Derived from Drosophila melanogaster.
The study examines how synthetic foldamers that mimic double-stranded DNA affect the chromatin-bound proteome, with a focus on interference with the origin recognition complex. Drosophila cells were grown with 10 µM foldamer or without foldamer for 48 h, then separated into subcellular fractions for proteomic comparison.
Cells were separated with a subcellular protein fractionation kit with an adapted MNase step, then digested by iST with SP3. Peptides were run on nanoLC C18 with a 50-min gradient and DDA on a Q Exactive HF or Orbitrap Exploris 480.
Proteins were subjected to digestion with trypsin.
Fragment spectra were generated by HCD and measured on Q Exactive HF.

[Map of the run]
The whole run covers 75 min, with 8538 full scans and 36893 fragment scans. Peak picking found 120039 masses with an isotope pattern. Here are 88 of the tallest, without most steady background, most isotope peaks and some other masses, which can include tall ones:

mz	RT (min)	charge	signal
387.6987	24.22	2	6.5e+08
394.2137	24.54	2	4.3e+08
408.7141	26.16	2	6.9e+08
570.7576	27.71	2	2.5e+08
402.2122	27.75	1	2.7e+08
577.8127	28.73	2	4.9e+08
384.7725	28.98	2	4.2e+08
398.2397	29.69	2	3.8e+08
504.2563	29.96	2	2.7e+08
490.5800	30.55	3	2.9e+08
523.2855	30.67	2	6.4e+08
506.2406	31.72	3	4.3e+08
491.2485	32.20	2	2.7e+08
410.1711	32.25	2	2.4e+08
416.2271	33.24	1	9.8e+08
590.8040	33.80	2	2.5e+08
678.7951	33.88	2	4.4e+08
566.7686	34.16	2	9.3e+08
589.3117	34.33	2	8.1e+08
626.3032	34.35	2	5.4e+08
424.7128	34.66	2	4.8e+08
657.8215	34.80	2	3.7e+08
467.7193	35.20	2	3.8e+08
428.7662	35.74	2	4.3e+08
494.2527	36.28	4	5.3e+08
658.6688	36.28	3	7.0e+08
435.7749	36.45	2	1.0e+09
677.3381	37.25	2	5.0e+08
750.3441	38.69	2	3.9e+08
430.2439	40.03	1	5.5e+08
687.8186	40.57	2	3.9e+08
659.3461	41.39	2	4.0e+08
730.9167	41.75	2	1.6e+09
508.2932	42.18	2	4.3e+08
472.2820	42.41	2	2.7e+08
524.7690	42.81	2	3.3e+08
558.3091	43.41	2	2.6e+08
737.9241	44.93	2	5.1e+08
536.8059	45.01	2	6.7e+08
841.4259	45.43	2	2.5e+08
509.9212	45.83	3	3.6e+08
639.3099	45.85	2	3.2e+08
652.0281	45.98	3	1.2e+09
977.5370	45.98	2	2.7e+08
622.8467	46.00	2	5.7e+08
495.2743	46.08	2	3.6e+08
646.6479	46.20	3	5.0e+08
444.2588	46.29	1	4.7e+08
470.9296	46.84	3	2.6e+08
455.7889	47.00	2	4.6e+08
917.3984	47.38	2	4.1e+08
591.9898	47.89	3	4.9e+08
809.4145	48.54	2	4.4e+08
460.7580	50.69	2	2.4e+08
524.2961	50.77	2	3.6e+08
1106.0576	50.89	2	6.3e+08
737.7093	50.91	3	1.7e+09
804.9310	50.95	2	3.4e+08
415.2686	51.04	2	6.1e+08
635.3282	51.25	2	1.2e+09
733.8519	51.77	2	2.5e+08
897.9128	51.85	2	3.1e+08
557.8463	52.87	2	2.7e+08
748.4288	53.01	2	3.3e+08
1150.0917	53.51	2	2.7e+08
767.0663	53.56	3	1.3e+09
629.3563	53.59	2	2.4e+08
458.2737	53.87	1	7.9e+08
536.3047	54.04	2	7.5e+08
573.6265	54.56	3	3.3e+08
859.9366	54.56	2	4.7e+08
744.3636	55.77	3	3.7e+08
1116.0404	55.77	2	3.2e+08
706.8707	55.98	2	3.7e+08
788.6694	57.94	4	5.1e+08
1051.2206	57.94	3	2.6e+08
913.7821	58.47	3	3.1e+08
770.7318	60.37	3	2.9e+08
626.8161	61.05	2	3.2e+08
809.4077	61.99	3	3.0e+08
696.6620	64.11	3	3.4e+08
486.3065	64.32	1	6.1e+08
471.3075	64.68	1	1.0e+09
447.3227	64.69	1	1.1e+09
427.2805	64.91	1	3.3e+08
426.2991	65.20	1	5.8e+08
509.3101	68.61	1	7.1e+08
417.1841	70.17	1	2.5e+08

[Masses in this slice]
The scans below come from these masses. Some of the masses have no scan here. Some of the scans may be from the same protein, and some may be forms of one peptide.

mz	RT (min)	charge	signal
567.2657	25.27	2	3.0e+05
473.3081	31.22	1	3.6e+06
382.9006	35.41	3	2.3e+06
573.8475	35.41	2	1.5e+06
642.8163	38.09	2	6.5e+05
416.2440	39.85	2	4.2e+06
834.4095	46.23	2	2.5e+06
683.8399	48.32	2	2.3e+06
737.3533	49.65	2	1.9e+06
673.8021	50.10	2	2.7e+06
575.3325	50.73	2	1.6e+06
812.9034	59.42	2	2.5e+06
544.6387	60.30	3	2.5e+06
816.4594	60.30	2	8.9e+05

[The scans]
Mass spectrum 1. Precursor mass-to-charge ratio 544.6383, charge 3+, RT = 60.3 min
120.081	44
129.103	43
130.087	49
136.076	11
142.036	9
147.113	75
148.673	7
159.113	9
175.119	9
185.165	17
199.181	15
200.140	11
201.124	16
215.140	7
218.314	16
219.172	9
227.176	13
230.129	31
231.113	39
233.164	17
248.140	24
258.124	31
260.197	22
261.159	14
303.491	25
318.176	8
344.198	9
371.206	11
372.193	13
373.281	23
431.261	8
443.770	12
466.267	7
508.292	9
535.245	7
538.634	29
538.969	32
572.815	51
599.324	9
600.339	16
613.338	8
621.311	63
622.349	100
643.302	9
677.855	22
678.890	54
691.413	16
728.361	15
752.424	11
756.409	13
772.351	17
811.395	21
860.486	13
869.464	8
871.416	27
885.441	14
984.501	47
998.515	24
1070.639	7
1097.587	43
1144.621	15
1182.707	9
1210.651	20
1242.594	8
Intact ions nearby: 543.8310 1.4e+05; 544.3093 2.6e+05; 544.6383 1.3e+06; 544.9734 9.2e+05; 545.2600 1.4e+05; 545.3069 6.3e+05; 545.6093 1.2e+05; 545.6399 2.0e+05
Peptide candidates:
#1 QFIVEELREDLLK - 0.99
Source protein: tRNA (guanine(37)-N(1))-methyltransferase (CG32281, Q8IRE4)
Labelled peaks:
120.081	44	F immonium
129.103	43	y1-H2O
130.087	49	y1-NH3
136.076	11	unassigned
142.036	9	unassigned
147.113	75	y1
148.673	7	unassigned
159.113	9	unassigned
175.119	9	unassigned
185.165	17	unassigned
199.181	15	int(LL-CO)
200.140	11	unassigned
201.124	16	unassigned
215.140	7	unassigned
218.314	16	unassigned
219.172	9	unassigned
227.176	13	int(LL)
230.129	31	unassigned
231.113	39	unassigned
233.164	17	int(FI-CO)
248.140	24	a2
258.124	31	b2-H2O
260.197	22	y2
261.159	14	int(FI)
303.491	25	unassigned
318.176	8	unassigned
344.198	9	unassigned
371.206	11	b3-H2O
372.193	13	b3-NH3
373.281	23	y3
431.261	8	unassigned
443.770	12	y7++
466.267	7	unassigned
508.292	9	unassigned
535.245	7	unassigned
538.634	29	precursor-H2O+++
538.969	32	precursor-NH3+++
572.815	51	unassigned
599.324	9	b5-H2O
600.339	16	unassigned
613.338	8	y10-H2O++
621.311	63	b10-H2O++
622.349	100	y10++
643.302	9	unassigned
677.855	22	b11-H2O++
678.890	54	y11++
691.413	16	unassigned
728.361	15	b6-H2O
752.424	11	y12++
756.409	13	unassigned
772.351	17	unassigned
811.395	21	unassigned
860.486	13	unassigned
869.464	8	unassigned
871.416	27	unassigned
885.441	14	unassigned
984.501	47	unassigned
998.515	24	unassigned
1070.639	7	unassigned
1097.587	43	unassigned
1144.621	15	unassigned
1182.707	9	unassigned
1210.651	20	unassigned
1242.594	8	b10-NH3

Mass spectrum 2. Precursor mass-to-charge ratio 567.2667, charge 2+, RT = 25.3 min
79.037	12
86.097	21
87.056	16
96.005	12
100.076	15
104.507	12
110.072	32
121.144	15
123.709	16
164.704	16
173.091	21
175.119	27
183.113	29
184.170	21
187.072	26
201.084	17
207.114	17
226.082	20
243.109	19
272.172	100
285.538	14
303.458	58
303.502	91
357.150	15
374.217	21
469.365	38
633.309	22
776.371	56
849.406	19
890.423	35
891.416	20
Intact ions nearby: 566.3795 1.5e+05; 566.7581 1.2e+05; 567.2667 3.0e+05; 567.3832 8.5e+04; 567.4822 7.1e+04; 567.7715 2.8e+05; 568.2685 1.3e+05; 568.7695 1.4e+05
Peptide candidates:
#1 ATAEQVM(ox)DPR - 0.65
Source protein: Serine/threonine-protein kinase RIO1 (RIOK1, Q9VTL5), if the peptide is right
Labelled peaks:
79.037	12	unassigned
86.097	21	unassigned
87.056	16	unassigned
96.005	12	unassigned
100.076	15	unassigned
104.507	12	unassigned
110.072	32	unassigned
121.144	15	unassigned
123.709	16	unassigned
164.704	16	unassigned
173.091	21	b2
175.119	27	y1
183.113	29	unassigned
184.170	21	unassigned
187.072	26	unassigned
201.084	17	unassigned
207.114	17	unassigned
226.082	20	unassigned
243.109	19	unassigned
272.172	100	y2
285.538	14	unassigned
303.458	58	unassigned
303.502	91	unassigned
357.150	15	unassigned
374.217	21	unassigned
469.365	38	unassigned
633.309	22	y5
776.371	56	unassigned
849.406	19	unassigned
890.423	35	unassigned
891.416	20	unassigned

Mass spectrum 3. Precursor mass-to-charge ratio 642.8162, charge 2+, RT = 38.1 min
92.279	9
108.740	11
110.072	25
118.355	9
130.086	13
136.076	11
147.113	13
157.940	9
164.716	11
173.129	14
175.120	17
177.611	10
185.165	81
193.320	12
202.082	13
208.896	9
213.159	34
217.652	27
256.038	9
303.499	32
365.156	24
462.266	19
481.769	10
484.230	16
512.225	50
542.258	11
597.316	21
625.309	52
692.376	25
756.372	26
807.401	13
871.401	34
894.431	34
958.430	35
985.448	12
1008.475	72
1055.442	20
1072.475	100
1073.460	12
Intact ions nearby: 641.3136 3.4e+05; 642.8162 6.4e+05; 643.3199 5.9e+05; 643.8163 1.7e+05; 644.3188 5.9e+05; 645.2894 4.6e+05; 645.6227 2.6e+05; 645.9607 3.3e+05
Peptide candidates:
#1 VLNSDFM(ox)TSVR - 0.99
Source protein: Protein lin-7 homolog (veli, Q8IMT8)
Labelled peaks:
92.279	9	unassigned
108.740	11	unassigned
110.072	25	unassigned
118.355	9	unassigned
130.086	13	unassigned
136.076	11	unassigned
147.113	13	unassigned
157.940	9	unassigned
164.716	11	unassigned
173.129	14	unassigned
175.120	17	y1
177.611	10	unassigned
185.165	81	a2
193.320	12	unassigned
202.082	13	int(NS)
208.896	9	unassigned
213.159	34	b2
217.652	27	unassigned
256.038	9	unassigned
303.499	32	unassigned
365.156	24	unassigned
462.266	19	y4
481.769	10	unassigned
484.230	16	unassigned
512.225	50	unassigned
542.258	11	unassigned
597.316	21	unassigned
625.309	52	unassigned
692.376	25	y6-CH4SO
756.372	26	y6
807.401	13	y7-CH4SO
871.401	34	y7
894.431	34	y8-CH4SO
958.430	35	y8
985.448	12	unassigned
1008.475	72	y9-CH4SO
1055.442	20	y9-NH3
1072.475	100	y9
1073.460	12	unassigned

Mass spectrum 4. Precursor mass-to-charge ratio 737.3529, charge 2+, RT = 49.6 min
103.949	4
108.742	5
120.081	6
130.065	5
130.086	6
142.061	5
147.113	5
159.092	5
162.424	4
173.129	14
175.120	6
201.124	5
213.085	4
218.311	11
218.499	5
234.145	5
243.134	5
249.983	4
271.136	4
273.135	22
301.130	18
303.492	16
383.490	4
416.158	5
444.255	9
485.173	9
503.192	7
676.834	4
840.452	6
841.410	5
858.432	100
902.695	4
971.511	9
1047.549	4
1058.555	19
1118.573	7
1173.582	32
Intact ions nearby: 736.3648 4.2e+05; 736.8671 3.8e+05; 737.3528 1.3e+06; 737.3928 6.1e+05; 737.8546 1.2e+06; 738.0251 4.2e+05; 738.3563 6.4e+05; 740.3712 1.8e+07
Peptide candidates:
#1 NWDSLPTEDLQR - 0.90
Source protein: tRNA (guanine(37)-N(1))-methyltransferase (CG32281, Q8IRE4)
Labelled peaks:
103.949	4	unassigned
108.742	5	unassigned
120.081	6	unassigned
130.065	5	unassigned
130.086	6	unassigned
142.061	5	unassigned
147.113	5	unassigned
159.092	5	W immonium
162.424	4	unassigned
173.129	14	int(SL-CO)
175.120	6	y1
201.124	5	int(SL)
213.085	4	unassigned
218.311	11	unassigned
218.499	5	unassigned
234.145	5	unassigned
243.134	5	unassigned
249.983	4	unassigned
271.136	4	unassigned
273.135	22	a2
301.130	18	b2
303.492	16	unassigned
383.490	4	unassigned
416.158	5	b3
444.255	9	unassigned
485.173	9	b4-H2O
503.192	7	b4
676.834	4	unassigned
840.452	6	unassigned
841.410	5	y7-NH3
858.432	100	y7
902.695	4	unassigned
971.511	9	y8
1047.549	4	unassigned
1058.555	19	y9
1118.573	7	unassigned
1173.582	32	y10

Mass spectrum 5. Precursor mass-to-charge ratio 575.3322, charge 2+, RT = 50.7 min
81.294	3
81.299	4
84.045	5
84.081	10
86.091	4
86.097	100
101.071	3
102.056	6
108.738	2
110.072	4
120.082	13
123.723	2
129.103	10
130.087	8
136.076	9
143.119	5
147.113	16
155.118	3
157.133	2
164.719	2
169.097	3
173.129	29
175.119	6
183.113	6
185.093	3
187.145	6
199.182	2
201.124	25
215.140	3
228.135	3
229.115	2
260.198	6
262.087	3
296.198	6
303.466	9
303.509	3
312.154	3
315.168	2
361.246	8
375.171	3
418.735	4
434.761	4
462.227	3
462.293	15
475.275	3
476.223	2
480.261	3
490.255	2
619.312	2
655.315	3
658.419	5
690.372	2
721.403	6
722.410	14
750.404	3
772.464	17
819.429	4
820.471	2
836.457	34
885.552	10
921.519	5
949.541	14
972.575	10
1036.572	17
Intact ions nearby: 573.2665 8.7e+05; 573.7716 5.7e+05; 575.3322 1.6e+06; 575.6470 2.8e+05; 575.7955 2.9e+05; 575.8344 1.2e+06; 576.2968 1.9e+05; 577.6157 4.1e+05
Peptide candidates:
#1 LSLNM(ox)LTTLK - 0.99
Source protein: tRNA (guanine(37)-N(1))-methyltransferase (CG32281, Q8IRE4)
Labelled peaks:
81.294	3	unassigned
81.299	4	unassigned
84.045	5	unassigned
84.081	10	K-NH3 immonium
86.091	4	unassigned
86.097	100	L/I immonium
101.071	3	unassigned
102.056	6	unassigned
108.738	2	unassigned
110.072	4	unassigned
120.082	13	unassigned
123.723	2	unassigned
129.103	10	y1-H2O
130.087	8	y1-NH3
136.076	9	unassigned
143.119	5	unassigned
147.113	16	y1
155.118	3	unassigned
157.133	2	unassigned
164.719	2	unassigned
169.097	3	unassigned
173.129	29	a2
175.119	6	unassigned
183.113	6	b2-H2O
185.093	3	unassigned
187.145	6	int(LT-CO)
199.182	2	unassigned
201.124	25	b2
215.140	3	int(LT)
228.135	3	int(LN)
229.115	2	unassigned
260.198	6	y2
262.087	3	int(NM(ox))
296.198	6	b3-H2O
303.466	9	unassigned
303.509	3	unassigned
312.154	3	unassigned
315.168	2	int(SLN)
361.246	8	y3
375.171	3	int(LNM(ox))
418.735	4	y7++
434.761	4	unassigned
462.227	3	unassigned
462.293	15	y4
475.275	3	y8++
476.223	2	unassigned
480.261	3	unassigned
490.255	2	unassigned
619.312	2	unassigned
655.315	3	unassigned
658.419	5	y6-CH4SO
690.372	2	unassigned
721.403	6	unassigned
722.410	14	y6
750.404	3	unassigned
772.464	17	y7-CH4SO
819.429	4	y7-NH3
820.471	2	unassigned
836.457	34	y7
885.552	10	unassigned
921.519	5	unassigned
949.541	14	y8
972.575	10	y9-CH4SO
1036.572	17	y9

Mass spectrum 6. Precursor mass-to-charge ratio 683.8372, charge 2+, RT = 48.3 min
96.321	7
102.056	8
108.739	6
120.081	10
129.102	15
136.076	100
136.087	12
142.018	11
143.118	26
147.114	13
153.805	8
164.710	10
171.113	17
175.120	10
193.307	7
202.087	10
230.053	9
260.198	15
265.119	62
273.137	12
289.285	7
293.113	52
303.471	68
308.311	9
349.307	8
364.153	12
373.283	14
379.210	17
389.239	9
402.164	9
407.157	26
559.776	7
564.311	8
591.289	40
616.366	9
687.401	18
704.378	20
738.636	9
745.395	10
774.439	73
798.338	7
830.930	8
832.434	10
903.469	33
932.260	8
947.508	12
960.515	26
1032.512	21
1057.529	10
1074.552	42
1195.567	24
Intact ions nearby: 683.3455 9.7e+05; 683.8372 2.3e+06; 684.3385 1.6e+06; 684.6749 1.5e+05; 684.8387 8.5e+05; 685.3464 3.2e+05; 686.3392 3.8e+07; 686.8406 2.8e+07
Peptide candidates:
#1 YENWSANEILK - 0.99
Source protein: tRNA (guanine(37)-N(1))-methyltransferase (CG32281, Q8IRE4)
Labelled peaks:
96.321	7	unassigned
102.056	8	E immonium
108.739	6	unassigned
120.081	10	unassigned
129.102	15	y1-H2O
136.076	100	Y immonium
136.087	12	unassigned
142.018	11	unassigned
143.118	26	unassigned
147.114	13	y1
153.805	8	unassigned
164.710	10	unassigned
171.113	17	unassigned
175.120	10	unassigned
193.307	7	unassigned
202.087	10	unassigned
230.053	9	unassigned
260.198	15	y2
265.119	62	a2
273.137	12	unassigned
289.285	7	unassigned
293.113	52	b2
303.471	68	unassigned
308.311	9	unassigned
349.307	8	unassigned
364.153	12	unassigned
373.283	14	y3
379.210	17	y7-NH3++
389.239	9	unassigned
402.164	9	int(SANE)
407.157	26	b3
559.776	7	unassigned
564.311	8	unassigned
591.289	40	unassigned
616.366	9	y5
687.401	18	y6
704.378	20	unassigned
738.636	9	unassigned
745.395	10	unassigned
774.439	73	y7
798.338	7	unassigned
830.930	8	unassigned
832.434	10	unassigned
903.469	33	unassigned
932.260	8	unassigned
947.508	12	unassigned
960.515	26	y8
1032.512	21	unassigned
1057.529	10	y9-NH3
1074.552	42	y9
1195.567	24	unassigned
Looks chimeric with: AVYEAQLPDGFR, charge 2, m/z 683.35; its peaks: 171.113 [b2], 175.120 [y1], 591.289 [y5], 704.378 [y6], 832.434 [y7], 903.469 [y8], 1032.512 [y9]

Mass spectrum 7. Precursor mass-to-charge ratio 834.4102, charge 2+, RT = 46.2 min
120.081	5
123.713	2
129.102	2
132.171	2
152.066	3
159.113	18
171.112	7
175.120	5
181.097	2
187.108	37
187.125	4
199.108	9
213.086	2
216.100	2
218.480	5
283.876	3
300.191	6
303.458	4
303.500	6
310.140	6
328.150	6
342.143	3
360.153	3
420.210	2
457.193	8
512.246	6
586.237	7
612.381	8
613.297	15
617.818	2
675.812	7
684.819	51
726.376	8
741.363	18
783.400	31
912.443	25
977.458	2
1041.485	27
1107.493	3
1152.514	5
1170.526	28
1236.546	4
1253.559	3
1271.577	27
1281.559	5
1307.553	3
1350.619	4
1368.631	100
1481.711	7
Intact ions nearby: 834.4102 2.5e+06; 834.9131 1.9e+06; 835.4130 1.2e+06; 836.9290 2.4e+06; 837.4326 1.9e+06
Peptide candidates:
#1 SVLPTEEEGLTSYSR - 0.99
Source protein: tRNA (guanine(37)-N(1))-methyltransferase (CG32281, Q8IRE4)
Labelled peaks:
120.081	5	unassigned
123.713	2	unassigned
129.102	2	unassigned
132.171	2	unassigned
152.066	3	unassigned
159.113	18	a2
171.112	7	int(GL)
175.120	5	y1
181.097	2	int(PT-H2O)
187.108	37	b2
187.125	4	unassigned
199.108	9	int(PT)
213.086	2	unassigned
216.100	2	unassigned
218.480	5	unassigned
283.876	3	unassigned
300.191	6	b3
303.458	4	unassigned
303.500	6	unassigned
310.140	6	int(PTE-H2O)
328.150	6	int(PTE)
342.143	3	unassigned
360.153	3	unassigned
420.210	2	unassigned
457.193	8	int(PTEE)
512.246	6	y4
586.237	7	int(PTEEE)
612.381	8	unassigned
613.297	15	y5
617.818	2	unassigned
675.812	7	y12-H2O++
684.819	51	y12++
726.376	8	y6
741.363	18	y13++
783.400	31	y7
912.443	25	y8
977.458	2	unassigned
1041.485	27	y9
1107.493	3	unassigned
1152.514	5	y10-H2O
1170.526	28	y10
1236.546	4	unassigned
1253.559	3	y11-H2O
1271.577	27	y11
1281.559	5	unassigned
1307.553	3	unassigned
1350.619	4	y12-H2O
1368.631	100	y12
1481.711	7	y13

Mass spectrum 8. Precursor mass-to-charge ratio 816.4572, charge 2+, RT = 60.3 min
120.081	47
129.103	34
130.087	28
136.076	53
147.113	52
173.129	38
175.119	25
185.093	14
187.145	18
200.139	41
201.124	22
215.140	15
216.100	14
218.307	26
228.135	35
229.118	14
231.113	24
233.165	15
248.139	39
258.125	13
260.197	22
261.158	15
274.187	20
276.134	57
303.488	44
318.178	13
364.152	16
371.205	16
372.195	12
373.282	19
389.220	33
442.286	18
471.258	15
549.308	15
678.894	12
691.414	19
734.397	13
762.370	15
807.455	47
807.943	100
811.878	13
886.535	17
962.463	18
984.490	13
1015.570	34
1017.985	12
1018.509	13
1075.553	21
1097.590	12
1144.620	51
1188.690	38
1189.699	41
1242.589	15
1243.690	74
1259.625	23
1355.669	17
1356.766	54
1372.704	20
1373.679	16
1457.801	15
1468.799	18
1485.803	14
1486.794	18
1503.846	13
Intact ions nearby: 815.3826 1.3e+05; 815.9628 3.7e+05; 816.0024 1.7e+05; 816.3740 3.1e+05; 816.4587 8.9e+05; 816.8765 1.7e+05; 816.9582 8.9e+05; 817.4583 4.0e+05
Same neutral mass as scan 1, in a different charge state and at about the same time. The peaks in common include scan 1's y1, y2, y3 and y11++.
Peptide candidates:
#1 QFIVEELREDLLK - 0.99
Source protein: tRNA (guanine(37)-N(1))-methyltransferase (CG32281, Q8IRE4)
Labelled peaks:
120.081	47	F immonium
129.103	34	y1-H2O
130.087	28	y1-NH3
136.076	53	unassigned
147.113	52	y1
173.129	38	unassigned
175.119	25	unassigned
185.093	14	unassigned
187.145	18	unassigned
200.139	41	unassigned
201.124	22	int(VE-CO)
215.140	15	unassigned
216.100	14	unassigned
218.307	26	unassigned
228.135	35	unassigned
229.118	14	int(VE)
231.113	24	unassigned
233.165	15	int(FI-CO)
248.139	39	a2
258.125	13	b2-H2O
260.197	22	y2
261.158	15	int(FI)
274.187	20	unassigned
276.134	57	b2
303.488	44	unassigned
318.178	13	unassigned
364.152	16	unassigned
371.205	16	b3-H2O
372.195	12	b3-NH3
373.282	19	y3
389.220	33	b3
442.286	18	unassigned
471.258	15	b4-NH3
549.308	15	unassigned
678.894	12	y11++
691.414	19	unassigned
734.397	13	b12-H2O++
762.370	15	unassigned
807.455	47	precursor-H2O++
807.943	100	precursor-NH3++
811.878	13	unassigned
886.535	17	y7
962.463	18	unassigned
984.490	13	unassigned
1015.570	34	b8
1017.985	12	unassigned
1018.509	13	unassigned
1075.553	21	unassigned
1097.590	12	unassigned
1144.620	51	unassigned
1188.690	38	unassigned
1189.699	41	unassigned
1242.589	15	b10-NH3
1243.690	74	y10
1259.625	23	b10
1355.669	17	b11-NH3
1356.766	54	y11
1372.704	20	b11
1373.679	16	unassigned
1457.801	15	a12
1468.799	18	unassigned
1485.803	14	b12
1486.794	18	b12 iso1
1503.846	13	y12

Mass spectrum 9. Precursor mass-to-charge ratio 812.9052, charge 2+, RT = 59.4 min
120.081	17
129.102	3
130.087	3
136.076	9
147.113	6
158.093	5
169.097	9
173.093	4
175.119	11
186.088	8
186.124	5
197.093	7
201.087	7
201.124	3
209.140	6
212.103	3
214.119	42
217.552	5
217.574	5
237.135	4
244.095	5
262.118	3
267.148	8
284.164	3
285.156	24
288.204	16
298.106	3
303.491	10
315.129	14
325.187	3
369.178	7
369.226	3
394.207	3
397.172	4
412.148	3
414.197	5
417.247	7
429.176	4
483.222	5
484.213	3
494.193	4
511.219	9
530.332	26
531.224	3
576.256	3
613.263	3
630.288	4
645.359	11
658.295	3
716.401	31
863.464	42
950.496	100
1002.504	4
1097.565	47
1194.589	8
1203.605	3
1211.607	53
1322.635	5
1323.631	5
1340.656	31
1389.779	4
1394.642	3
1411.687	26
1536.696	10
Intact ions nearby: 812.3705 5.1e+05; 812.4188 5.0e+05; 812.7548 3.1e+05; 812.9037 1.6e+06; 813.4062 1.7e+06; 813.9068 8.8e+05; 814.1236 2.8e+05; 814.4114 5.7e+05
Peptide candidates:
#1 VNAENFSFADLELR - 0.99
Source protein: tRNA (guanine(37)-N(1))-methyltransferase (CG32281, Q8IRE4)
Labelled peaks:
120.081	17	F immonium
129.102	3	unassigned
130.087	3	unassigned
136.076	9	unassigned
147.113	6	unassigned
158.093	5	y1-NH3
169.097	9	unassigned
173.093	4	int(AE-CO)
175.119	11	y1
186.088	8	int(NA)
186.124	5	a2
197.093	7	b2-NH3
201.087	7	int(AE)
201.124	3	unassigned
209.140	6	unassigned
212.103	3	unassigned
214.119	42	b2
217.552	5	unassigned
217.574	5	unassigned
237.135	4	unassigned
244.095	5	int(EN)
262.118	3	int(NF)
267.148	8	b3-H2O
284.164	3	unassigned
285.156	24	b3
288.204	16	y2
298.106	3	unassigned
303.491	10	unassigned
315.129	14	int(NAE)
325.187	3	unassigned
369.178	7	unassigned
369.226	3	unassigned
394.207	3	unassigned
397.172	4	b4-NH3
412.148	3	unassigned
414.197	5	b4
417.247	7	y3
429.176	4	int(NAEN)
483.222	5	unassigned
484.213	3	unassigned
494.193	4	unassigned
511.219	9	b5-NH3
530.332	26	y4
531.224	3	unassigned
576.256	3	unassigned
613.263	3	unassigned
630.288	4	unassigned
645.359	11	y5
658.295	3	unassigned
716.401	31	y6
863.464	42	y7
950.496	100	y8
1002.504	4	unassigned
1097.565	47	y9
1194.589	8	y10-NH3
1203.605	3	unassigned
1211.607	53	y10
1322.635	5	y11-H2O
1323.631	5	y11-NH3
1340.656	31	y11
1389.779	4	unassigned
1394.642	3	unassigned
1411.687	26	y12
1536.696	10	unassigned

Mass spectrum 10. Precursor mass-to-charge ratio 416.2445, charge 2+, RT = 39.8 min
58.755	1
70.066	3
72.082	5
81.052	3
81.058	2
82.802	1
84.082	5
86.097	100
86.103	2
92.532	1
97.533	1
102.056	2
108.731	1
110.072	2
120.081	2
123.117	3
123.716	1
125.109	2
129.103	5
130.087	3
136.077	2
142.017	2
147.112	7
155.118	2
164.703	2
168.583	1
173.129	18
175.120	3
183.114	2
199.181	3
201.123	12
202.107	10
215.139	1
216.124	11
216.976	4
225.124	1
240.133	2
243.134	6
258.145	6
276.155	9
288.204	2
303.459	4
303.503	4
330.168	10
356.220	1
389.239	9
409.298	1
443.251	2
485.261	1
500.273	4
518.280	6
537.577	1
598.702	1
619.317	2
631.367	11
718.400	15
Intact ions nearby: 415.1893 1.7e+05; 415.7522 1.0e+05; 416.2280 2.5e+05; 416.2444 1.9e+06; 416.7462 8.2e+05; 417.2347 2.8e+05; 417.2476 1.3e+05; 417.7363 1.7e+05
Peptide candidates:
#1 SIELLEK - 0.85
#2 SLLLEEK - 0.05
Source protein: Protein lin-7 homolog (veli, Q8IMT8)
Labelled peaks (best match):
58.755	1	unassigned
70.066	3	unassigned
72.082	5	unassigned
81.052	3	unassigned
81.058	2	unassigned
82.802	1	unassigned
84.082	5	K-NH3 immonium
86.097	100	L/I immonium
86.103	2	unassigned
92.532	1	unassigned
97.533	1	unassigned
102.056	2	E immonium
108.731	1	unassigned
110.072	2	unassigned
120.081	2	unassigned
123.117	3	unassigned
123.716	1	unassigned
125.109	2	unassigned
129.103	5	y1-H2O
130.087	3	y1-NH3
136.077	2	unassigned
142.017	2	unassigned
147.112	7	y1
155.118	2	unassigned
164.703	2	unassigned
168.583	1	unassigned
173.129	18	a2
175.120	3	unassigned
183.114	2	b2-H2O
199.181	3	unassigned
201.123	12	b2
202.107	10	unassigned
215.139	1	int(IE-CO)
216.124	11	unassigned
216.976	4	unassigned
225.124	1	int(IE-H2O)
240.133	2	unassigned
243.134	6	int(IE)
258.145	6	y2-H2O
276.155	9	y2
288.204	2	unassigned
303.459	4	unassigned
303.503	4	unassigned
330.168	10	b3
356.220	1	int(IEL)
389.239	9	y3
409.298	1	unassigned
443.251	2	b4
485.261	1	int(ELLE)
500.273	4	unassigned
518.280	6	unassigned
537.577	1	unassigned
598.702	1	unassigned
619.317	2	unassigned
631.367	11	y5
718.400	15	unassigned

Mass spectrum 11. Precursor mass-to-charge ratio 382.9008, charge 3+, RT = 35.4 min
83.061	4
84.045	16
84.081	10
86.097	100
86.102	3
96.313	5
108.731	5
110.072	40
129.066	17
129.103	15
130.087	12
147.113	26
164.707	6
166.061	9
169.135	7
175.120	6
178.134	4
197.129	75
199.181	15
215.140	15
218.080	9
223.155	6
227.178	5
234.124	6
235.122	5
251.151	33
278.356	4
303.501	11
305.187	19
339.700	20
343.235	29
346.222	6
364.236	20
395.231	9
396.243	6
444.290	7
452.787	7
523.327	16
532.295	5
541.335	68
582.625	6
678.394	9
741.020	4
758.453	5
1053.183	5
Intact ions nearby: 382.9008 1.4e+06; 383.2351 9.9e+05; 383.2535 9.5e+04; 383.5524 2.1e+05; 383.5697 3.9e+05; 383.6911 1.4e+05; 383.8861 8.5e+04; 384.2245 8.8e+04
Peptide candidates:
#1 EILLHPTPVK - 0.99
Source protein: tRNA (guanine(37)-N(1))-methyltransferase (CG32281, Q8IRE4)
Labelled peaks:
83.061	4	unassigned
84.045	16	E-H2O immonium
84.081	10	K-NH3 immonium
86.097	100	L/I immonium
86.102	3	unassigned
96.313	5	unassigned
108.731	5	unassigned
110.072	40	H immonium
129.066	17	unassigned
129.103	15	y1-H2O
130.087	12	y1-NH3
147.113	26	y1
164.707	6	unassigned
166.061	9	unassigned
169.135	7	int(PV-CO)
175.120	6	unassigned
178.134	4	unassigned
197.129	75	int(PV)
199.181	15	int(IL-CO)
215.140	15	a2
218.080	9	unassigned
223.155	6	int(LH-CO)
227.178	5	int(IL)
234.124	6	unassigned
235.122	5	int(HP)
251.151	33	int(LH)
278.356	4	unassigned
303.501	11	unassigned
305.187	19	unassigned
339.700	20	y6++
343.235	29	y3
346.222	6	unassigned
364.236	20	int(LLH)
395.231	9	int(PTPV)
396.243	6	y7++
444.290	7	unassigned
452.787	7	y8++
523.327	16	y5-H2O
532.295	5	unassigned
541.335	68	y5
582.625	6	unassigned
678.394	9	y6
741.020	4	unassigned
758.453	5	unassigned
1053.183	5	unassigned

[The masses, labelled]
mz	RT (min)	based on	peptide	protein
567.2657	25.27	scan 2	ATAEQVM(ox)DPR (uncertain)	RIOK1, if the peptide is right
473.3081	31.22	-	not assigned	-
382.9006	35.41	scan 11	EILLHPTPVK	CG32281
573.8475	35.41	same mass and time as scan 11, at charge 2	EILLHPTPVK	CG32281
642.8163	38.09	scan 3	VLNSDFM(ox)TSVR	veli
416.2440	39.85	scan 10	SIELLEK	veli
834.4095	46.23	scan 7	SVLPTEEEGLTSYSR	CG32281
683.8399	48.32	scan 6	YENWSANEILK	CG32281
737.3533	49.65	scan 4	NWDSLPTEDLQR	CG32281
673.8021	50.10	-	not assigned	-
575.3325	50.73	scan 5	LSLNM(ox)LTTLK	CG32281
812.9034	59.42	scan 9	VNAENFSFADLELR	CG32281
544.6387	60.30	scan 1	QFIVEELREDLLK	CG32281
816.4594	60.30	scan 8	QFIVEELREDLLK	CG32281

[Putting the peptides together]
- Scans 1, 4, 5, 6, 7, 8, 9 and 11: 7 peptides of tRNA (guanine(37)-N(1))-methyltransferase (CG32281, Q8IRE4). These scans cover residues 90-111, 114-153, 309-321 and 425-434 of its 457 residues.
- Scans 3 and 10: 2 peptides of Protein lin-7 homolog (veli, Q8IMT8). These scans cover residues 17-23 and 41-51 of its 246 residues.